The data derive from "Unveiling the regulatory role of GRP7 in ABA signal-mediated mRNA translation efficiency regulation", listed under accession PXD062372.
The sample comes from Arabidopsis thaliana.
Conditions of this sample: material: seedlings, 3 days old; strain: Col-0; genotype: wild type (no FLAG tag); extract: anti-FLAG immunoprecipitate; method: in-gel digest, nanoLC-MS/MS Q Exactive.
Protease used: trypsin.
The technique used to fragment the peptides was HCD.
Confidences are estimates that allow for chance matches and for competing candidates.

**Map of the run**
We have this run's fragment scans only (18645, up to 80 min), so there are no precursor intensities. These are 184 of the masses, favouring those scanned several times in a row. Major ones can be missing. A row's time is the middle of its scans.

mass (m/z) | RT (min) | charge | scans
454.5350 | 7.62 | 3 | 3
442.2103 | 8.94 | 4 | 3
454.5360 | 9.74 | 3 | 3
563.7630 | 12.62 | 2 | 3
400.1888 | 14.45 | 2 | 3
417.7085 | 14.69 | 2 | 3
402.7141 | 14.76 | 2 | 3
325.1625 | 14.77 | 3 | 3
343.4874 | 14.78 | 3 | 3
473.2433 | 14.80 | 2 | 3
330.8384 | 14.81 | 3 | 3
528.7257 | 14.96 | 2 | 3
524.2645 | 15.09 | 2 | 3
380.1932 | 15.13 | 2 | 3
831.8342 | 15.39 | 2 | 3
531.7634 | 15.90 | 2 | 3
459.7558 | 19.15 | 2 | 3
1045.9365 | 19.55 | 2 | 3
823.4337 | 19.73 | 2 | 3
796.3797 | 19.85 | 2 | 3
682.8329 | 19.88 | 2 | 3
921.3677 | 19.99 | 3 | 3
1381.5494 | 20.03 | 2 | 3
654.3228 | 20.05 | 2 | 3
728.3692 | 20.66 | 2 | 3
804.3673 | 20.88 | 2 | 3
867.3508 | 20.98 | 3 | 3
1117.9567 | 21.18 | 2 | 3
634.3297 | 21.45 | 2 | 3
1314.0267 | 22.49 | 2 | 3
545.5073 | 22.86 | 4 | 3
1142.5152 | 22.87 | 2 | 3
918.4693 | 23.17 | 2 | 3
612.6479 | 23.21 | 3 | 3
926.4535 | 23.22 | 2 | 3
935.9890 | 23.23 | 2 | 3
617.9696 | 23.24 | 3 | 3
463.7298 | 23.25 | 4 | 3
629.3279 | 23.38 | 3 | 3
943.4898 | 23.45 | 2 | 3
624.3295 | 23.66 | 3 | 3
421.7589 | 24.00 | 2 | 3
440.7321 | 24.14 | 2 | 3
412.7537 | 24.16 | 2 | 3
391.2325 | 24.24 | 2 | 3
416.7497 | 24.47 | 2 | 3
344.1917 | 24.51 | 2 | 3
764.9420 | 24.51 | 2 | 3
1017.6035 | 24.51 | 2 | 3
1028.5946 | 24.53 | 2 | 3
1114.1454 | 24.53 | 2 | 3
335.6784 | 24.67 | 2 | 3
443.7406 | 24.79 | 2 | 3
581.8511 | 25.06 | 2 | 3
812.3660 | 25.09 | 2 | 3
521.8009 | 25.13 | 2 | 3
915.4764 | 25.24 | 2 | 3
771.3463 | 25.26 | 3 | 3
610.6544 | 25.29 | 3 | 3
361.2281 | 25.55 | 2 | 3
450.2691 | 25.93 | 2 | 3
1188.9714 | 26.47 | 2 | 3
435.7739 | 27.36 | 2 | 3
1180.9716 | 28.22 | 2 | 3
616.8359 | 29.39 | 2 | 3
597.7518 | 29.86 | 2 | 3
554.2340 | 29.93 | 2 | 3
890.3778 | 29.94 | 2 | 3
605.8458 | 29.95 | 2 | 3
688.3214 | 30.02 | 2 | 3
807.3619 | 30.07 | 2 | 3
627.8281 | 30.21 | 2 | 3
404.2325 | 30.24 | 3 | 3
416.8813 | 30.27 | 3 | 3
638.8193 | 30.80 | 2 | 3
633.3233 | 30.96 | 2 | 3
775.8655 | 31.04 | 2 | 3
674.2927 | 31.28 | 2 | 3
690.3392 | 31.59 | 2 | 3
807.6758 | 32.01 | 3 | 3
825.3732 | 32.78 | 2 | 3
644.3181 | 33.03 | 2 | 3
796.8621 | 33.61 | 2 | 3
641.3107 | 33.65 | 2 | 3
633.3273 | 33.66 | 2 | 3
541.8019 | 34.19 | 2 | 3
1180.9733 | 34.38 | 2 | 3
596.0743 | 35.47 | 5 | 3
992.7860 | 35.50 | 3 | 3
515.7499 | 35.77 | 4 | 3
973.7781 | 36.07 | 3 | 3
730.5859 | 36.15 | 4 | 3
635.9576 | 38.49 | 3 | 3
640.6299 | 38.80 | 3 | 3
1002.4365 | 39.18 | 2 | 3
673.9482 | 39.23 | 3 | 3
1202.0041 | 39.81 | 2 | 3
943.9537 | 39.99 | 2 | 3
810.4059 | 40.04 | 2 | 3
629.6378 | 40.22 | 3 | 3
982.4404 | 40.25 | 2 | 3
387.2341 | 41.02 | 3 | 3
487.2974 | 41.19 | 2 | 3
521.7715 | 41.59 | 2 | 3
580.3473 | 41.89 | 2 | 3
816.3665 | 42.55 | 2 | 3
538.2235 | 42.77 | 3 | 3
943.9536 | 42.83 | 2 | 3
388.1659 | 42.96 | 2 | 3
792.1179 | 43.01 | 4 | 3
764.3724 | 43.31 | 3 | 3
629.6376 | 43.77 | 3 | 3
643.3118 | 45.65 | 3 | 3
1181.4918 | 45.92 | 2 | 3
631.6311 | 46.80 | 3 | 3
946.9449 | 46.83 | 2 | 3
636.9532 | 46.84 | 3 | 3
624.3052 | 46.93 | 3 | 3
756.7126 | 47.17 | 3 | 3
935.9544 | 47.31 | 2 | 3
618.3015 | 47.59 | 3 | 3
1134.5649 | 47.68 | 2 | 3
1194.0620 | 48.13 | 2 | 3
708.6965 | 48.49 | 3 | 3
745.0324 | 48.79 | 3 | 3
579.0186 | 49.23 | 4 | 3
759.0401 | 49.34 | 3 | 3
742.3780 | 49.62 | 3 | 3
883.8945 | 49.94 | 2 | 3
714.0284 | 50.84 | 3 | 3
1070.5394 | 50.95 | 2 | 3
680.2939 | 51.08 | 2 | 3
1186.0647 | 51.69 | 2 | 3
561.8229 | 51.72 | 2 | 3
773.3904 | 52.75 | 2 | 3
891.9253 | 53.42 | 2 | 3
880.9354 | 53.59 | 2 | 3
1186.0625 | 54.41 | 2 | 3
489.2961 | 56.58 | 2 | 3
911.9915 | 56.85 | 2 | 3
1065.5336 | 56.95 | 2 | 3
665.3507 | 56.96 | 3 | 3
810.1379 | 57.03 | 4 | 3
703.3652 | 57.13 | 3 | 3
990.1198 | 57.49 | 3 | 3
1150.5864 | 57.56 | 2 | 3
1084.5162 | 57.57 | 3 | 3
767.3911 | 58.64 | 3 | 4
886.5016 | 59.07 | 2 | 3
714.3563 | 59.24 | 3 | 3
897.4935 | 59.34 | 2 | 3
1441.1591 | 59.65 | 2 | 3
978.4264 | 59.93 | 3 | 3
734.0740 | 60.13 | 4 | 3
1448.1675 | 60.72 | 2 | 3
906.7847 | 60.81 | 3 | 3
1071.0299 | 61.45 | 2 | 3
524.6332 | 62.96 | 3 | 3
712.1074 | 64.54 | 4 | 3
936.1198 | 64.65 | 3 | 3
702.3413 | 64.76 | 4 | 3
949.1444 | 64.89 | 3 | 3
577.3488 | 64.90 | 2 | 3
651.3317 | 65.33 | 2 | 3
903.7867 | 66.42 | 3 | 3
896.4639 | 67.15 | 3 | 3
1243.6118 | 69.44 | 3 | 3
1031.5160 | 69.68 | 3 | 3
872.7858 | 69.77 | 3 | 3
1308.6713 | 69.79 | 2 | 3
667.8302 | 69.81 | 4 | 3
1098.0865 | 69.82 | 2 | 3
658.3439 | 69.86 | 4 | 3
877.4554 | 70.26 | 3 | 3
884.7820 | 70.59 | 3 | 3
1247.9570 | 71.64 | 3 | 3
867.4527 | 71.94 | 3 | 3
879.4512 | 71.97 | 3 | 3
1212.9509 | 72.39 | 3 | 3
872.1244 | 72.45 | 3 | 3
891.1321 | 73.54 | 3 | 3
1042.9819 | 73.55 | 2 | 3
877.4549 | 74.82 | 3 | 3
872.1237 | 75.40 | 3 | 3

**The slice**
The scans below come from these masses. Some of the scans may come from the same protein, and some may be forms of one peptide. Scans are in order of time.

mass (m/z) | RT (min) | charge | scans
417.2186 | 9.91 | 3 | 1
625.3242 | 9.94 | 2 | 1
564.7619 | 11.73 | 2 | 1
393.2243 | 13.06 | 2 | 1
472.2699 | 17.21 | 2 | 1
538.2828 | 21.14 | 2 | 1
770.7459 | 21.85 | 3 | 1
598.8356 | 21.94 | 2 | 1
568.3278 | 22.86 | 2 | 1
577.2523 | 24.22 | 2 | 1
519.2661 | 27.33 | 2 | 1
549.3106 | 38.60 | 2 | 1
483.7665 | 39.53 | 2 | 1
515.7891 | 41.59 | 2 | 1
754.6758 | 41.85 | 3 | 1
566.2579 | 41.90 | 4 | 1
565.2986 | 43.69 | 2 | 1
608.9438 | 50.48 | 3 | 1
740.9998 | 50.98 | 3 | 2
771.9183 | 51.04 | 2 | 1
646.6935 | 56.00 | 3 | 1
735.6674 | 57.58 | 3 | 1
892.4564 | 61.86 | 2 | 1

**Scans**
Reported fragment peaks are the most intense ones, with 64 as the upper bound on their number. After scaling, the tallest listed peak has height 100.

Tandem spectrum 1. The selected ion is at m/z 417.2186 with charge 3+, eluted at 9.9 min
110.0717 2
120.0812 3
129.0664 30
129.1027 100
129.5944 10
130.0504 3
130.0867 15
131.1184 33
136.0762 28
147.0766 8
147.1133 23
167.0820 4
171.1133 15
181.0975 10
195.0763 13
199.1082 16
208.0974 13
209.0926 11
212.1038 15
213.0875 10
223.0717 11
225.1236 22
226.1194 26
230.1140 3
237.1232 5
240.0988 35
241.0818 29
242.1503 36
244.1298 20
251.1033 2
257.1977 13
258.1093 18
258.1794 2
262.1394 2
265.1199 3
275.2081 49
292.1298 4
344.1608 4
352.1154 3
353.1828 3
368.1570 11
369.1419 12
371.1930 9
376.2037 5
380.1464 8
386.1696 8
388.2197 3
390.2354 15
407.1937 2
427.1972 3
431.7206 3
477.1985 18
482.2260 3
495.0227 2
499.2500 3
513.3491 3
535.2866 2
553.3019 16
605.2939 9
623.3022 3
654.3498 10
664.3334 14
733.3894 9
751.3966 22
Assignments: [(147.11, "y1+"), (275.21, "y2+"), (390.24, "y3+"), (553.30, "y4+"), (654.35, "y5+"), (751.40, "y6+"), (376.20, "y6++"), (242.15, "b2+"), (371.19, "b3+"), (499.25, "b4+"), (129.10, "y1-H2O+"), (130.09, "y1-NH3+"), (257.20, "y2-H2O+"), (258.18, "y2-NH3+"), (129.59, "y2-NH3++"), (535.29, "y4-H2O+"), (733.39, "y6-H2O+"), (431.72, "y7-NH3++"), (225.12, "b2-NH3+"), (353.18, "b3-H2O+"), (482.23, "b4-NH3+"), (368.16, "internal QEQ-H2O"), (380.15, "internal TYD"), (386.17, "internal QEQ"), (407.19, "internal YDK"), (477.20, "internal PTYD"), (605.29, "internal PTYDK"), (136.08, "imm(Y)")]
Likeliest peptide: LQEQPTYDKK, 0.99

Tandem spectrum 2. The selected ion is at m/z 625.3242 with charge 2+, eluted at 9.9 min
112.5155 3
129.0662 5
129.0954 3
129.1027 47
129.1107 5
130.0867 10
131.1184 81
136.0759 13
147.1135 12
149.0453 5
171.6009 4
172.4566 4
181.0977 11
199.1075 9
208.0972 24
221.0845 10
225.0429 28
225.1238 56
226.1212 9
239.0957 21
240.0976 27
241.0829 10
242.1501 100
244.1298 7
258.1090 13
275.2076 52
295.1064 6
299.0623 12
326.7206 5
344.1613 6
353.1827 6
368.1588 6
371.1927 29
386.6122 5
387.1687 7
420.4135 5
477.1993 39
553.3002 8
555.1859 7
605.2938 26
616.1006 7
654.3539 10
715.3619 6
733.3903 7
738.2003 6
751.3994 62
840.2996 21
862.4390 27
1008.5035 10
The same neutral mass as scan 1, at another charge and at about the same time. Shared peaks include scan 1's b2+, b3+, y1+, y2+, y4+, y5+ and y6+.
Assignments: [(147.11, "y1+"), (275.21, "y2+"), (553.30, "y4+"), (654.35, "y5+"), (751.40, "y6+"), (1008.50, "y8+"), (242.15, "b2+"), (371.19, "b3+"), (129.10, "y1-H2O+"), (130.09, "y1-NH3+"), (733.39, "y6-H2O+"), (862.44, "y7-NH3+"), (225.12, "b2-NH3+"), (353.18, "b3-H2O+"), (181.10, "internal PT-H2O"), (199.11, "internal PT"), (226.12, "internal QP"), (240.10, "internal QE-H2O"), (244.13, "internal DK"), (258.11, "internal QE"), (477.20, "internal PTYD"), (605.29, "internal PTYDK"), (136.08, "imm(Y)")]
Likeliest peptide: LQEQPTYDKK, 0.99

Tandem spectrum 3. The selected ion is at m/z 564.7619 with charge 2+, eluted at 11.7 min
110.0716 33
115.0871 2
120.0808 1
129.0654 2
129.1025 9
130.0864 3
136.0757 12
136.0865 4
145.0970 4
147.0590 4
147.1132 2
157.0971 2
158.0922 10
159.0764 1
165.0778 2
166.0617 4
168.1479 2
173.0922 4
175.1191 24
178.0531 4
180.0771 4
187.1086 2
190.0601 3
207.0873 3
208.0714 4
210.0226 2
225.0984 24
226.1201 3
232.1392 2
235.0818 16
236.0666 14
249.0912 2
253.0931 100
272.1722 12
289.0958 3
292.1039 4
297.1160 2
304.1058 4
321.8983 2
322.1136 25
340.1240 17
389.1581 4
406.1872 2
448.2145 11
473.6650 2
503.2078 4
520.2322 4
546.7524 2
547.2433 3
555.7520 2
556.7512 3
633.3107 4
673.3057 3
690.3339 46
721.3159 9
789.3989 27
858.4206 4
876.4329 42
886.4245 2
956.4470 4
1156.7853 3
Assignments: [(175.12, "y1+"), (232.14, "y2+"), (406.19, "y3+"), (520.23, "y4+"), (633.31, "y5+"), (690.33, "y6+"), (789.40, "y7+"), (876.43, "y8+"), (253.09, "b2+"), (340.12, "b3+"), (158.09, "y1-NH3+"), (389.16, "y3-NH3+"), (503.21, "y4-NH3+"), (673.31, "y6-NH3+"), (858.42, "y8-H2O+"), (235.08, "b2-H2O+"), (322.11, "b3-H2O+"), (225.10, "a2+"), (555.75, "precursor-H2O++"), (129.10, "internal VG-CO"), (157.10, "internal VG"), (187.11, "internal SV"), (289.10, "internal NC[+71.0371]"), (110.07, "imm(H)")]
Likeliest peptide: DHSVGLNC[+71.0371]GR, 0.90

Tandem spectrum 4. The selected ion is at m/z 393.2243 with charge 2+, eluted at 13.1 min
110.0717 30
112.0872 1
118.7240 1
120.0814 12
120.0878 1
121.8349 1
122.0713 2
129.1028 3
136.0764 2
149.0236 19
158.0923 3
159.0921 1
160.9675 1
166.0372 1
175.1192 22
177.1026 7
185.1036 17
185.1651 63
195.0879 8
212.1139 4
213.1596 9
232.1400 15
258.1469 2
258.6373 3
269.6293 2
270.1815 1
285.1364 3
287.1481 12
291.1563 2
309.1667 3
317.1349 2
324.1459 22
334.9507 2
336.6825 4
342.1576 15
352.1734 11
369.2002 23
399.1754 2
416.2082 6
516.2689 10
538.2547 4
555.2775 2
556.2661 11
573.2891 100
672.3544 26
Assignments: [(175.12, "y1+"), (232.14, "y2+"), (369.20, "y3+"), (516.27, "y4+"), (258.64, "y4++"), (573.29, "y5+"), (287.15, "y5++"), (672.35, "y6+"), (336.68, "y6++"), (213.16, "b2+"), (270.18, "b3+"), (158.09, "y1-NH3+"), (352.17, "y3-NH3+"), (556.27, "y5-NH3+"), (185.17, "a2+"), (195.09, "internal HG"), (285.14, "internal FH"), (342.16, "internal GFH"), (399.18, "internal GFHG"), (110.07, "imm(H)"), (112.09, "imm(R-NH3)"), (120.08, "imm(F)")]
Likeliest peptide: IVGFHGR, 0.95

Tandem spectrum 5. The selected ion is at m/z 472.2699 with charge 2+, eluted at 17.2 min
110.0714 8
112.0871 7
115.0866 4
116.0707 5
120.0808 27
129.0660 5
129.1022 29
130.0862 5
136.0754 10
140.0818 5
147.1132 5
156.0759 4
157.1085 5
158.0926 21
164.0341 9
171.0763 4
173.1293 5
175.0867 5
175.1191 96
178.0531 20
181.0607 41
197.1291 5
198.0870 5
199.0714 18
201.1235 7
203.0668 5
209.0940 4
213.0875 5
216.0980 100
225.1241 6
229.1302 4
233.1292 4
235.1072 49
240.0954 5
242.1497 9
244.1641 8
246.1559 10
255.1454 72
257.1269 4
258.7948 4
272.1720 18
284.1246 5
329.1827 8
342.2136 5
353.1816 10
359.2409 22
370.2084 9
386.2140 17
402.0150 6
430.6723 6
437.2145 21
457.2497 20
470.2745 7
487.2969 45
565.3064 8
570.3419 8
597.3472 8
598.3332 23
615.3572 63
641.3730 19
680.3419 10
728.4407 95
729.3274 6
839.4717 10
Assignments: [(175.12, "y1+"), (246.16, "y2+"), (359.24, "y3+"), (487.30, "y4+"), (615.36, "y5+"), (728.44, "y6+"), (216.10, "b2+"), (329.18, "b3+"), (157.11, "y1-H2O+"), (158.09, "y1-NH3+"), (229.13, "y2-NH3+"), (342.21, "y3-NH3+"), (470.27, "y4-NH3+"), (598.33, "y5-NH3+"), (839.47, "y7-NH3+"), (198.09, "b2-H2O+"), (199.07, "b2-NH3+"), (242.15, "internal QL"), (257.13, "internal QQ"), (370.21, "internal QLQ"), (112.09, "imm(R-NH3)")]
Likeliest peptide: SQLQQLAR, 0.99

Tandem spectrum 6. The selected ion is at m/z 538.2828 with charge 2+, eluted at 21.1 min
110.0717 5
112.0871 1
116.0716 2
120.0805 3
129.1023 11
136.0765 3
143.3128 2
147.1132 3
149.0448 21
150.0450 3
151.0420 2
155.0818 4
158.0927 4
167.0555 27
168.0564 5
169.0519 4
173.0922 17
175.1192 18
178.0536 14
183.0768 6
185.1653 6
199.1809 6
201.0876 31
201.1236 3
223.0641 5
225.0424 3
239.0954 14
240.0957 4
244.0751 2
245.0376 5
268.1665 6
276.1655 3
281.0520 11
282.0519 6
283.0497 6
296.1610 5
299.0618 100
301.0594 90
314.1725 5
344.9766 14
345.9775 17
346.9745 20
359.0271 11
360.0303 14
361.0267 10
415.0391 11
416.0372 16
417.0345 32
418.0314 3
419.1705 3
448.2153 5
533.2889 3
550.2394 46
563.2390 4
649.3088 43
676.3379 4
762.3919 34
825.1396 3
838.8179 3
Assignments: [(175.12, "y1+"), (550.24, "y4+"), (649.31, "y5+"), (762.39, "y6+"), (201.09, "b2+"), (314.17, "b3+"), (158.09, "y1-NH3+"), (419.17, "y3-NH3+"), (183.08, "b2-H2O+"), (296.16, "b3-H2O+"), (173.09, "a2+"), (112.09, "imm(R-NH3)")]
Likeliest peptide: EAILVNC[+71.0371]SR, 0.75; alternatively other, 0.25

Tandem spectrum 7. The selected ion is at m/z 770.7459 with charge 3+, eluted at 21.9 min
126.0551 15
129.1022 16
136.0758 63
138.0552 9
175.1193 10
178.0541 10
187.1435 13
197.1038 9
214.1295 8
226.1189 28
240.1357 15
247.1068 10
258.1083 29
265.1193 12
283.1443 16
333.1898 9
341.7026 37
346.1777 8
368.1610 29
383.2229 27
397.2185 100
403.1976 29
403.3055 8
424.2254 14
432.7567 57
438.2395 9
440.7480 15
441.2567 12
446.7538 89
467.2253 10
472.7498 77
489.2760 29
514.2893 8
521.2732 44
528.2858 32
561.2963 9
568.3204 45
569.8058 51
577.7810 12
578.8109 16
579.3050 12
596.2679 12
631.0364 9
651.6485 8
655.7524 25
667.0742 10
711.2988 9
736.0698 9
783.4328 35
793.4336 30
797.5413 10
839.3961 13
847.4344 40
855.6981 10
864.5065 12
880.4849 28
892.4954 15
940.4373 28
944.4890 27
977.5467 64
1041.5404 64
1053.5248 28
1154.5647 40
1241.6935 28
Assignments: [(847.43, "y7+"), (424.23, "y7++"), (944.49, "y8+"), (472.75, "y8++"), (1041.54, "y9+"), (521.27, "y9++"), (214.13, "b2+"), (568.32, "b5+"), (333.19, "b6++"), (793.43, "b7+"), (397.22, "b7++"), (892.50, "b8+"), (446.75, "b8++"), (528.29, "b9++"), (578.81, "b10++"), (129.10, "y1-H2O+"), (783.43, "y7-CH4SO+"), (880.48, "y8-CH4SO+"), (440.75, "y8-CH4SO++"), (977.55, "y9-CH4SO+"), (489.28, "y9-CH4SO++"), (197.10, "b2-NH3+"), (438.24, "b8-NH3++"), (569.81, "b10-H2O++"), (864.51, "a8+"), (226.12, "internal PQ"), (247.11, "internal YT-H2O"), (258.11, "internal EQ"), (265.12, "internal YT"), (136.08, "imm(Y)")]
Likeliest peptide: GRPK[+58.0055]APQVYTIPPPKEQM[+15.9949]AK, 0.70; alternatively other, 0.30

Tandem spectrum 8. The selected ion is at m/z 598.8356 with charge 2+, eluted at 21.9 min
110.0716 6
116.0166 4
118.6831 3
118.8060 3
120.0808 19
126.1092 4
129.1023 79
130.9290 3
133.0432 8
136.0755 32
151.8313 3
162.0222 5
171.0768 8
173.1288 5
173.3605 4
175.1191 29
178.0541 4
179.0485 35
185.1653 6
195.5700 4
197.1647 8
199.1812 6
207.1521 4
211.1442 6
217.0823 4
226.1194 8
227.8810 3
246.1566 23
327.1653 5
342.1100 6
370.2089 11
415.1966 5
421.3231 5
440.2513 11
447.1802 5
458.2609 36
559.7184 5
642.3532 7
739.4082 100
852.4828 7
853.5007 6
Assignments: [(175.12, "y1+"), (246.16, "y2+"), (642.35, "y6+"), (739.41, "y7+"), (370.21, "y7++"), (217.08, "b2+"), (458.26, "b4+"), (415.20, "y4-NH3+"), (327.17, "b3-H2O+"), (440.25, "b4-H2O+"), (211.14, "internal LP")]
Likeliest peptide: TDKLPPLGEAR, 0.99

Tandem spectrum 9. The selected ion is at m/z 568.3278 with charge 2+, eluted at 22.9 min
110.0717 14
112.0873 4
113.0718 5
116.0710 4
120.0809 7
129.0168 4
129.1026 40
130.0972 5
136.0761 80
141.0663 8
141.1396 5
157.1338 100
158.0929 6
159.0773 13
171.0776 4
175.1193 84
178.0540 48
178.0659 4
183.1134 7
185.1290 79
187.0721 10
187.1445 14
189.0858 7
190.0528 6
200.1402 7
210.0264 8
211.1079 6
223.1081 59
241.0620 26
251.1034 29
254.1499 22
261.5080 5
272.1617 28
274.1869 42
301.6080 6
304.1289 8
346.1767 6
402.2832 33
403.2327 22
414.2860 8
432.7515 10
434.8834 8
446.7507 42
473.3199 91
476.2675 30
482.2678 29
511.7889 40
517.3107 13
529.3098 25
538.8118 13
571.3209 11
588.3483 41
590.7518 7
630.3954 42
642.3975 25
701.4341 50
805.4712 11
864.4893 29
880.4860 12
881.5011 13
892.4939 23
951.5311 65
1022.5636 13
Assignments: [(175.12, "y1+"), (274.19, "y2+"), (402.28, "y3+"), (588.35, "y4+"), (701.43, "y5+"), (864.49, "y6+"), (432.75, "y6++"), (951.53, "y7+"), (476.27, "y7++"), (1022.56, "y8+"), (511.79, "y8++"), (185.13, "b2+"), (272.16, "b3+"), (158.09, "y1-NH3+"), (571.32, "y4-NH3+"), (254.15, "b3-H2O+"), (157.13, "a2+"), (141.07, "internal AS-H2O"), (159.08, "internal AS"), (223.11, "internal SY-CO"), (251.10, "internal SY"), (112.09, "imm(R-NH3)"), (136.08, "imm(Y)")]
Likeliest peptide: LASYLE[+57.0215]KVR, 0.75; alternatively other, 0.25

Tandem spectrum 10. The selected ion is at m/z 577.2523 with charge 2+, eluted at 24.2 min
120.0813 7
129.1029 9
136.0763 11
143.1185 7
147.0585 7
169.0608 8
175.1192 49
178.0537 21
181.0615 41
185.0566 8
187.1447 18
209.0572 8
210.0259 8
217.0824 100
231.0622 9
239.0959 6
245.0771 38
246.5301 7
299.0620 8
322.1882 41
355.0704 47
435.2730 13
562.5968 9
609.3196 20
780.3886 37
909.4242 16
Assignments: [(175.12, "y1+"), (322.19, "y2+"), (435.27, "y3+"), (609.32, "y4+"), (780.39, "y6+"), (909.42, "y7+"), (245.08, "b2+"), (217.08, "a2+"), (120.08, "imm(F)")]
Likeliest peptide: DEEGNC[+71.0371]IFR, 0.90

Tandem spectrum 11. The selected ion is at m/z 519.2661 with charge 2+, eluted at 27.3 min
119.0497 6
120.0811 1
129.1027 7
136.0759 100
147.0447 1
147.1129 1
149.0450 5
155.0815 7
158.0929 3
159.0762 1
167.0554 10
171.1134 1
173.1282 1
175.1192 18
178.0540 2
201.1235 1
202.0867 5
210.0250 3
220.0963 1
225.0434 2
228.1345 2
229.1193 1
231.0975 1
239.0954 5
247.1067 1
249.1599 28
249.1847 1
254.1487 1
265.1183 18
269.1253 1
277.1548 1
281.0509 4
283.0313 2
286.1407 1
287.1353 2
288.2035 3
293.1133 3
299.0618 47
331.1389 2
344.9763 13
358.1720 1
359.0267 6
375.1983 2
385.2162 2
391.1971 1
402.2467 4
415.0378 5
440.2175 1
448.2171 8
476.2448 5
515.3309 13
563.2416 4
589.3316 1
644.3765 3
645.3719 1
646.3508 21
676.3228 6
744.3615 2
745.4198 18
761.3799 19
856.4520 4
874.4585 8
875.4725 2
Assignments: no assignments
Likeliest peptide: no peptide assigned

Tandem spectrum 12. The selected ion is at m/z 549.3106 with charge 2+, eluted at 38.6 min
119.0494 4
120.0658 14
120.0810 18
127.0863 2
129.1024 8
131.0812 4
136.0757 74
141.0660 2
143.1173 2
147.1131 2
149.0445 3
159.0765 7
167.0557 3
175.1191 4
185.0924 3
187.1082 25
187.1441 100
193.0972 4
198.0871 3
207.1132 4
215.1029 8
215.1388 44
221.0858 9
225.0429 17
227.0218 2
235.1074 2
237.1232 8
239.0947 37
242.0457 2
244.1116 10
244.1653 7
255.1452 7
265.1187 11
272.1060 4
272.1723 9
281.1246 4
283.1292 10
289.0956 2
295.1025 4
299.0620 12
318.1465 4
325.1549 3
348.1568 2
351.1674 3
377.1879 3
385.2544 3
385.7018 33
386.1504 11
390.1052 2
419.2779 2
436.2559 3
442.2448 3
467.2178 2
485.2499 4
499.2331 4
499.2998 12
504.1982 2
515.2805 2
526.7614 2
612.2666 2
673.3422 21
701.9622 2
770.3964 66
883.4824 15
Assignments: [(175.12, "y1+"), (272.17, "y2+"), (385.25, "y3+"), (499.30, "y4+"), (673.34, "y5+"), (770.40, "y6+"), (385.70, "y6++"), (883.48, "y7+"), (442.24, "y7++"), (215.14, "b2+"), (255.15, "y2-NH3+"), (377.19, "y6-NH3++"), (187.14, "a2+"), (244.11, "internal PC[+71.0371]-CO"), (272.11, "internal PC[+71.0371]"), (289.10, "internal C[+71.0371]N"), (386.15, "internal PC[+71.0371]N"), (499.23, "internal LPC[+71.0371]N")]
Likeliest peptide: TILPC[+71.0371]NLPR, 0.90

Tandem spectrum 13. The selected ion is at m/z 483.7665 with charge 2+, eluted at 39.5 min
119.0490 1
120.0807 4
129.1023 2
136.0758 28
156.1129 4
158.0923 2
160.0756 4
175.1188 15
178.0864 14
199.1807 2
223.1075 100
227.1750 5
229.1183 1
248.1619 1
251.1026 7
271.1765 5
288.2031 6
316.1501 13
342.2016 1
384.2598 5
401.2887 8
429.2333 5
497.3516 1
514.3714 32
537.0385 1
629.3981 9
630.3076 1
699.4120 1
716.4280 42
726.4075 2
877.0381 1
Assignments: [(175.12, "y1+"), (288.20, "y2+"), (401.29, "y3+"), (514.37, "y4+"), (629.40, "y5+"), (716.43, "y6+"), (251.10, "b2+"), (158.09, "y1-NH3+"), (271.18, "y2-NH3+"), (384.26, "y3-NH3+"), (223.11, "a2+"), (199.18, "internal LL-CO"), (227.18, "internal LL"), (229.12, "internal DL"), (316.15, "internal SDL"), (342.20, "internal DLL"), (429.23, "internal SDLL"), (136.08, "imm(Y)")]
Likeliest peptide: SYSDLLIR, 0.99

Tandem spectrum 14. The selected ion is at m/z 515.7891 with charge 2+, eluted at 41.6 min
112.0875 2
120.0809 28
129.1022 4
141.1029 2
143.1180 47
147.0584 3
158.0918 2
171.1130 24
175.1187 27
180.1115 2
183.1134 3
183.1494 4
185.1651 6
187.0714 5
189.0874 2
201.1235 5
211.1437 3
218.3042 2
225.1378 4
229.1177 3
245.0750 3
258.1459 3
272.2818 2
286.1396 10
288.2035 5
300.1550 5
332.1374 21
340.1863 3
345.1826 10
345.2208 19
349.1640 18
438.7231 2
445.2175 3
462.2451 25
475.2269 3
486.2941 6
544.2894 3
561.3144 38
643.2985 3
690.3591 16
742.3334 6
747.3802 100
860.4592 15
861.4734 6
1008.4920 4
Assignments: [(175.12, "y1+"), (349.16, "y2+"), (462.25, "y3+"), (561.31, "y4+"), (690.36, "y5+"), (747.38, "y6+"), (860.46, "y7+"), (171.11, "b2+"), (158.09, "y1-NH3+"), (332.14, "y2-NH3+"), (445.22, "y3-NH3+"), (544.29, "y4-NH3+"), (143.12, "a2+"), (187.07, "internal GE"), (201.12, "internal EV-CO"), (229.12, "internal EV"), (286.14, "internal GEV"), (300.16, "internal IGE"), (112.09, "imm(R-NH3)")]
Likeliest peptide: GLIGEVIC[+71.0371]R, 0.90

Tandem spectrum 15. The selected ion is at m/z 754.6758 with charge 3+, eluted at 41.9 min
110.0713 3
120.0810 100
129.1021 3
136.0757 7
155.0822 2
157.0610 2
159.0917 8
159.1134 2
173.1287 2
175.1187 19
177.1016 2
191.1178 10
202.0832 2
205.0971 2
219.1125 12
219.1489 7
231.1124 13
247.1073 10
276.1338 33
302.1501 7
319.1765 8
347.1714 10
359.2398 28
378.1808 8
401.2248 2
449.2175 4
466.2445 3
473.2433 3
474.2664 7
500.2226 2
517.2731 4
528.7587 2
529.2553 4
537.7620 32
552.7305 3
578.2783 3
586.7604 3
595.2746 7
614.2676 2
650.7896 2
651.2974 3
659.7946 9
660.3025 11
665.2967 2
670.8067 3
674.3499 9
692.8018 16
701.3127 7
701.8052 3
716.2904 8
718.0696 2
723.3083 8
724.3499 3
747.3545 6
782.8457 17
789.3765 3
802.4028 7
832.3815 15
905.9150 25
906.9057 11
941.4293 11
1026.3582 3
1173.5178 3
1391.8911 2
Assignments: [(175.12, "y1+"), (359.24, "y3+"), (474.27, "y4+"), (674.35, "y6+"), (789.38, "y7+"), (473.24, "y8++"), (537.76, "y9++"), (595.27, "y10++"), (659.79, "y11++"), (528.76, "y9-H2O++"), (586.76, "y10-NH3++"), (650.79, "y11-H2O++"), (177.10, "internal GF-CO"), (191.12, "internal FA-CO"), (205.10, "internal GF"), (219.11, "internal FA"), (276.13, "internal GFA"), (120.08, "imm(F)"), (136.08, "imm(Y)"), (651.30, "y11-H2O++ M+1"), (660.30, "y11++ M+1")]
Likeliest peptide: QGFAFVYMEDERDAEDAIR, 0.99

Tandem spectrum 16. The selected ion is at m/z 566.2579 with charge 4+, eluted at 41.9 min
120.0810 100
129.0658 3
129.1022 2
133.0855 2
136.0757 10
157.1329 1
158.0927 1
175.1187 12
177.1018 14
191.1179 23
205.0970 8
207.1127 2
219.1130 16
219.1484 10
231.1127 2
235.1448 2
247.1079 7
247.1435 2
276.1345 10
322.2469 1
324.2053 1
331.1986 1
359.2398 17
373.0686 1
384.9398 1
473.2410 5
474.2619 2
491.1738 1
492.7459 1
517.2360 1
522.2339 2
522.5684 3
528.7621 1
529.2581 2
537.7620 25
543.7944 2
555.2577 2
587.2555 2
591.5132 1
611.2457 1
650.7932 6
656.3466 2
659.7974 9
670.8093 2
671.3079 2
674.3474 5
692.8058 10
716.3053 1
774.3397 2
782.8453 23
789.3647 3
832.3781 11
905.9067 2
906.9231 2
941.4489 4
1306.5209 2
Same neutral mass as scan 15, at another charge and at about the same time. Recurring here: that scan's y1+, y3+, y4+, y6+, y8++, y9++ and y11++.
Assignments: [(175.12, "y1+"), (359.24, "y3+"), (474.26, "y4+"), (674.35, "y6+"), (473.24, "y8++"), (537.76, "y9++"), (659.80, "y11++"), (528.76, "y9-H2O++"), (650.79, "y11-H2O++"), (716.31, "y12-H2O++"), (158.09, "a2+"), (177.10, "internal GF-CO"), (191.12, "internal FA-CO"), (205.10, "internal GF"), (219.11, "internal FA"), (219.15, "internal FV-CO"), (247.14, "internal FV"), (276.13, "internal GFA"), (120.08, "imm(F)"), (136.08, "imm(Y)")]
Likeliest peptide: QGFAFVYMEDERDAEDAIR, 0.90

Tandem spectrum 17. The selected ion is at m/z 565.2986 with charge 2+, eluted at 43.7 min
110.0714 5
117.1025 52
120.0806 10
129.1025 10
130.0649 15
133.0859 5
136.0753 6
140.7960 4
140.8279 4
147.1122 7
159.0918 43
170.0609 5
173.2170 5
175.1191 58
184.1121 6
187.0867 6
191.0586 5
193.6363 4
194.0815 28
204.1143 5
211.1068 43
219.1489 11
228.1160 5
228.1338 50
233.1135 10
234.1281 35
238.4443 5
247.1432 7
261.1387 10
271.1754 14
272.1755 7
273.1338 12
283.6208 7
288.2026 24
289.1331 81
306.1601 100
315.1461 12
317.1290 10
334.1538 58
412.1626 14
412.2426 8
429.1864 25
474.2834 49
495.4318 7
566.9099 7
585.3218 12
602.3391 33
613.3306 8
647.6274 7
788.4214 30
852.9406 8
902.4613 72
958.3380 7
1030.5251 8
Assignments: [(175.12, "y1+"), (288.20, "y2+"), (474.28, "y3+"), (602.34, "y4+"), (788.42, "y5+"), (902.46, "y6+"), (1030.53, "y7+"), (228.13, "b2+"), (271.18, "y2-NH3+"), (585.32, "y4-NH3+"), (211.11, "b2-NH3+"), (315.15, "internal WQ"), (429.19, "internal QNW"), (159.09, "imm(W)")]
Likeliest peptide: VQNWQWIR, 0.99

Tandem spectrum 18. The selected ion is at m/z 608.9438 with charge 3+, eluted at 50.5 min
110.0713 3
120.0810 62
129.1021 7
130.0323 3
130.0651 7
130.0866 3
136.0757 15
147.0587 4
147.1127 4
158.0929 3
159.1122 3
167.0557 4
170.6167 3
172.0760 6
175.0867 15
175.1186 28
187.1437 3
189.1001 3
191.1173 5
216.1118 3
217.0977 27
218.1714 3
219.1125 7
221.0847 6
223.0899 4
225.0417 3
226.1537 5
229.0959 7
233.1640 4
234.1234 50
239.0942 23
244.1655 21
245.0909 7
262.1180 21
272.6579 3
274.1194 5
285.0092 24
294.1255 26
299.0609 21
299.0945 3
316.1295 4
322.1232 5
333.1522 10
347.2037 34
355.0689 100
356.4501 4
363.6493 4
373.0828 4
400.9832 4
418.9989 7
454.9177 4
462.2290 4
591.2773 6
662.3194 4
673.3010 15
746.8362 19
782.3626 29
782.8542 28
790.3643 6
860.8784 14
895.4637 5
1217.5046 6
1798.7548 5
Assignments: [(175.12, "y1+"), (347.20, "y3+"), (462.23, "y4+"), (591.28, "y5+"), (790.36, "y7+"), (673.30, "y11++"), (746.84, "y12++"), (782.36, "y13++"), (262.12, "b2+"), (333.15, "b3+"), (158.09, "y1-NH3+"), (245.09, "b2-NH3+"), (316.13, "b3-NH3+"), (234.12, "a2+"), (191.12, "internal FA-CO"), (219.11, "internal FA"), (120.08, "imm(F)"), (136.08, "imm(Y)")]
Likeliest peptide: NFAFIQYEAQEDATR, carrying a sodium ion in place of a proton (+21.982 Da) at an undetermined site, 0.90

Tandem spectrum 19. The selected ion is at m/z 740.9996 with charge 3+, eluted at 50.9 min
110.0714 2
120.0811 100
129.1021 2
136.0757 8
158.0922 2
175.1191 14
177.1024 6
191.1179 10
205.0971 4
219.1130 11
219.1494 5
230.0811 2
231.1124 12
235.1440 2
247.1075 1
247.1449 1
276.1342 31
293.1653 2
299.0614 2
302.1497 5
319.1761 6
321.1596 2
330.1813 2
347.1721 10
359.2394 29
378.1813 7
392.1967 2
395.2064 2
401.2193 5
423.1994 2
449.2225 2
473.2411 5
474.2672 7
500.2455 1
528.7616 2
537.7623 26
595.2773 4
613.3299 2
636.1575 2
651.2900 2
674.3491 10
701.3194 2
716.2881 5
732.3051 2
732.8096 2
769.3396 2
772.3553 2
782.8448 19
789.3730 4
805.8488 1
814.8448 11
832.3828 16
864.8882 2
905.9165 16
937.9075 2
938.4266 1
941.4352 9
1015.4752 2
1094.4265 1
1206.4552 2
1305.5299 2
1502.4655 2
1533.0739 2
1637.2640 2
Assignments: [(175.12, "y1+"), (359.24, "y3+"), (474.27, "y4+"), (674.35, "y6+"), (789.37, "y7+"), (473.24, "y8++"), (537.76, "y9++"), (595.28, "y10++"), (814.84, "y13++"), (937.91, "y15++"), (276.13, "b3+"), (347.17, "b4+"), (158.09, "y1-NH3+"), (772.36, "y7-NH3+"), (528.76, "y9-H2O++"), (651.29, "y11-NH3++"), (782.84, "y13-CH4SO++"), (805.85, "y13-H2O++"), (905.92, "y15-CH4SO++"), (319.18, "a4+"), (177.10, "internal GF-CO"), (191.12, "internal FA-CO"), (205.10, "internal GF"), (219.11, "internal FA"), (219.15, "internal FV-CO"), (247.14, "internal FV"), (423.20, "internal GFAF"), (120.08, "imm(F)"), (136.08, "imm(Y)")]
Likeliest peptide: AGFAFVYM[+15.9949]EDERDAEDAIR, 0.99

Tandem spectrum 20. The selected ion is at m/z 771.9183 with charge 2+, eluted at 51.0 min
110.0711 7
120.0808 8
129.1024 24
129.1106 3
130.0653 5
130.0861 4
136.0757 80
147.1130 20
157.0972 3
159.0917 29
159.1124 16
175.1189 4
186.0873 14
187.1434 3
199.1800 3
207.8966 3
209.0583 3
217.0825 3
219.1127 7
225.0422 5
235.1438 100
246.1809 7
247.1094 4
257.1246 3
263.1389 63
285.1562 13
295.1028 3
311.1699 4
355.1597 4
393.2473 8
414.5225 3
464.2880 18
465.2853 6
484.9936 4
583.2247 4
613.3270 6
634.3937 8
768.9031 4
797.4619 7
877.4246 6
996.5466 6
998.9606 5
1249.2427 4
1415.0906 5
Assignments: [(147.11, "y1+"), (246.18, "y2+"), (393.25, "y3+"), (464.29, "y4+"), (634.39, "y6+"), (797.46, "y7+"), (996.55, "y9+"), (263.14, "b2+"), (129.10, "y1-H2O+"), (130.09, "y1-NH3+"), (235.14, "a2+"), (157.10, "internal VG"), (186.09, "internal GQ"), (219.11, "internal AF"), (257.12, "internal GQA"), (285.16, "internal VGQ"), (120.08, "imm(F)"), (136.08, "imm(Y)")]
Likeliest peptide: VYVGQAQYGIAFVK, 0.99

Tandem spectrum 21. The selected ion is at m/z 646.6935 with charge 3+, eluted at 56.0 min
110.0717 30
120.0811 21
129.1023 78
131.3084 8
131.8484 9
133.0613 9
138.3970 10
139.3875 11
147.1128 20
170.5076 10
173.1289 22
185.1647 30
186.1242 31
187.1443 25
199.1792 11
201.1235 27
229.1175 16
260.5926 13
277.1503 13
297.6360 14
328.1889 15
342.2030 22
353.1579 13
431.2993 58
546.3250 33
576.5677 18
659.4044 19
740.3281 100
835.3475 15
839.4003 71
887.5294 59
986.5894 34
Assignments: [(147.11, "y1+"), (431.30, "y4+"), (546.33, "y5+"), (659.40, "y6+"), (887.53, "y8+"), (986.59, "y9+"), (353.16, "b3+"), (740.33, "b7+"), (839.40, "b8+"), (129.10, "y1-H2O+"), (297.64, "b6-H2O++"), (186.12, "internal GK"), (201.12, "internal DL-CO"), (229.12, "internal DL"), (328.19, "internal IVD"), (342.20, "internal DLL"), (110.07, "imm(H)")]
Likeliest peptide: TNHTSAQVIVDLLDVGKK, 0.99

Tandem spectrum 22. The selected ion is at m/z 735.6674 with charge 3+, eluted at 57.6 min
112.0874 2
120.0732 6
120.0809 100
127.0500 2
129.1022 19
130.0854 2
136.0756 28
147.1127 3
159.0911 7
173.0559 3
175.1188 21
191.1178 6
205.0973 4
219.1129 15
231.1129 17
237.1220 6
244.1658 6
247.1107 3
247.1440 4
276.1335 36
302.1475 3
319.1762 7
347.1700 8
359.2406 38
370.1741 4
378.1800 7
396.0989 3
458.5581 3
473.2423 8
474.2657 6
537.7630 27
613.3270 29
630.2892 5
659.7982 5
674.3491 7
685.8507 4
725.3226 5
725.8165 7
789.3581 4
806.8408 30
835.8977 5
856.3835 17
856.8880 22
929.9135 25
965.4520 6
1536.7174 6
Relative to scan 19, the neutral mass is about 16.00 Da lighter. Shared peaks include that scan's b4+, y1+, y3+, y4+, y6+, y7+, y8++ and y9++. Moved by the same mass, divided by the ion's charge: scan 19's y13++ to 806.84, y15++ to 929.91.
Assignments: [(175.12, "y1+"), (359.24, "y3+"), (474.27, "y4+"), (674.35, "y6+"), (789.36, "y7+"), (473.24, "y8++"), (537.76, "y9++"), (659.80, "y11++"), (725.32, "y12++"), (806.84, "y13++"), (856.38, "y14++"), (929.91, "y15++"), (965.45, "y16++"), (276.13, "b3+"), (347.17, "b4+"), (319.18, "a4+"), (191.12, "internal FA-CO"), (205.10, "internal GF"), (219.11, "internal FA"), (247.14, "internal FV"), (112.09, "imm(R-NH3)"), (120.08, "imm(F)"), (136.08, "imm(Y)"), (856.89, "y14++ M+1")]
Likeliest peptide: AGFAFVYMEDERDAEDAIR, 0.99

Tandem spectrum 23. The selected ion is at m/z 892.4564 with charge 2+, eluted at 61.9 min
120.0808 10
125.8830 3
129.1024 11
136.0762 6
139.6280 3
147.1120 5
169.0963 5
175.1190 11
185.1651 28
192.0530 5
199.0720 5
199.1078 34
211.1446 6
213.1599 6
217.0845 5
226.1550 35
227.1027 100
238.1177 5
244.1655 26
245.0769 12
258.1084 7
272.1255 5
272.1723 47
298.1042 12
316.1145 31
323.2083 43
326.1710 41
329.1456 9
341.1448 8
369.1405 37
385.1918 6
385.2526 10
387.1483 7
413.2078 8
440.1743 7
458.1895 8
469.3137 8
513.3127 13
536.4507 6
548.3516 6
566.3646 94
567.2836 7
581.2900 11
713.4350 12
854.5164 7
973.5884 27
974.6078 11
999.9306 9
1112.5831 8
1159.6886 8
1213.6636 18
Assignments: [(175.12, "y1+"), (272.17, "y2+"), (385.25, "y3+"), (513.31, "y4+"), (854.52, "y7+"), (1112.58, "y9+"), (1213.66, "y10+"), (245.08, "b2+"), (316.11, "b3+"), (387.15, "b4+"), (458.19, "b5+"), (298.10, "b3-H2O+"), (369.14, "b4-H2O+"), (440.17, "b5-H2O+"), (217.08, "a2+"), (258.11, "internal DAA"), (329.15, "internal DAAA")]
Likeliest peptide: EDAAAITEEDLLQIPR, 0.99

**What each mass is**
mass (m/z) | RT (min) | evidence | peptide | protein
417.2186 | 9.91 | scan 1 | LQEQPTYDKK | TCTP1
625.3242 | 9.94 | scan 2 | LQEQPTYDKK | TCTP1
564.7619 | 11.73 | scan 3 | DHSVGLNC[+71.0371]GR | MLS
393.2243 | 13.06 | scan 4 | IVGFHGR | NSP1 (or a close relative)
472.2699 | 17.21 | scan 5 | SQLQQLAR | ASP1
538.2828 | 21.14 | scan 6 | EAILVNC[+71.0371]SR (uncertain) | HPR, if the peptide is right
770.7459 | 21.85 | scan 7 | GRPK[+58.0055]APQVYTIPPPKEQM[+15.9949]AK (uncertain) | -
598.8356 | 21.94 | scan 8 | TDKLPPLGEAR | MFP2
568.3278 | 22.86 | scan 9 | LASYLE[+57.0215]KVR (uncertain) | -
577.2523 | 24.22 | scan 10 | DEEGNC[+71.0371]IFR | HEMC
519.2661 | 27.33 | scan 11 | no label | -
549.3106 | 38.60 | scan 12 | TILPC[+71.0371]NLPR | HEMC
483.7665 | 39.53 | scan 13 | SYSDLLIR | MLS
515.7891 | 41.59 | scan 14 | GLIGEVIC[+71.0371]R | NDK1
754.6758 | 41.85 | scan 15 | QGFAFVYMEDERDAEDAIR | a variant or close relative of RS41
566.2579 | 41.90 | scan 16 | QGFAFVYMEDERDAEDAIR | a variant or close relative of RS41
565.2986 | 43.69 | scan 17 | VQNWQWIR | MLS
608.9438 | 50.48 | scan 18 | NFAFIQYEAQEDATR with a sodium ion in place of a proton (+21.982 Da); the site is not settled | RS41 (or a close relative)
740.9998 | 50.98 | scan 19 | AGFAFVYM[+15.9949]EDERDAEDAIR | RS41 (or a close relative)
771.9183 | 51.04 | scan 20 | VYVGQAQYGIAFVK | NSP1 (or a close relative)
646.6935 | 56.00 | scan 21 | TNHTSAQVIVDLLDVGKK | MFP2
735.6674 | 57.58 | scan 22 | AGFAFVYMEDERDAEDAIR | RS41 (or a close relative)
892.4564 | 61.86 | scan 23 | EDAAAITEEDLLQIPR | MLS

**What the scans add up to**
- Scans 3, 13, 17 and 23: 4 peptides of Malate synthase (MLS, Q9LZC3). These scans cover residues 281-290, 324-331, 411-426 and 472-479 of its 562 residues.
- Scans 4 and 20: 2 peptides of Thiohydroximate-O-sulfate sulfur/sulfate-lyase (nitrile-forming) NSP1 (NSP1, Q9SDM9). These scans cover residues 27-40 and 123-129 of its 470 residues. Each could also come from a close relative.
- Scans 8 and 21: 2 peptides of Peroxisomal fatty acid beta-oxidation multifunctional protein MFP2 (MFP2, Q9ZPI5). These scans cover residues 218-228 and 465-482 of its 725 residues.
- Scans 10 and 12: 2 peptides of Porphobilinogen deaminase, chloroplastic (HEMC, Q43316). These scans cover residues 166-174 and 327-335 of its 382 residues.
- Scans 15, 16, 18, 19 and 22: 3 peptides of Serine/arginine-rich splicing factor RS41 (RS41, P92966) or of its close relatives.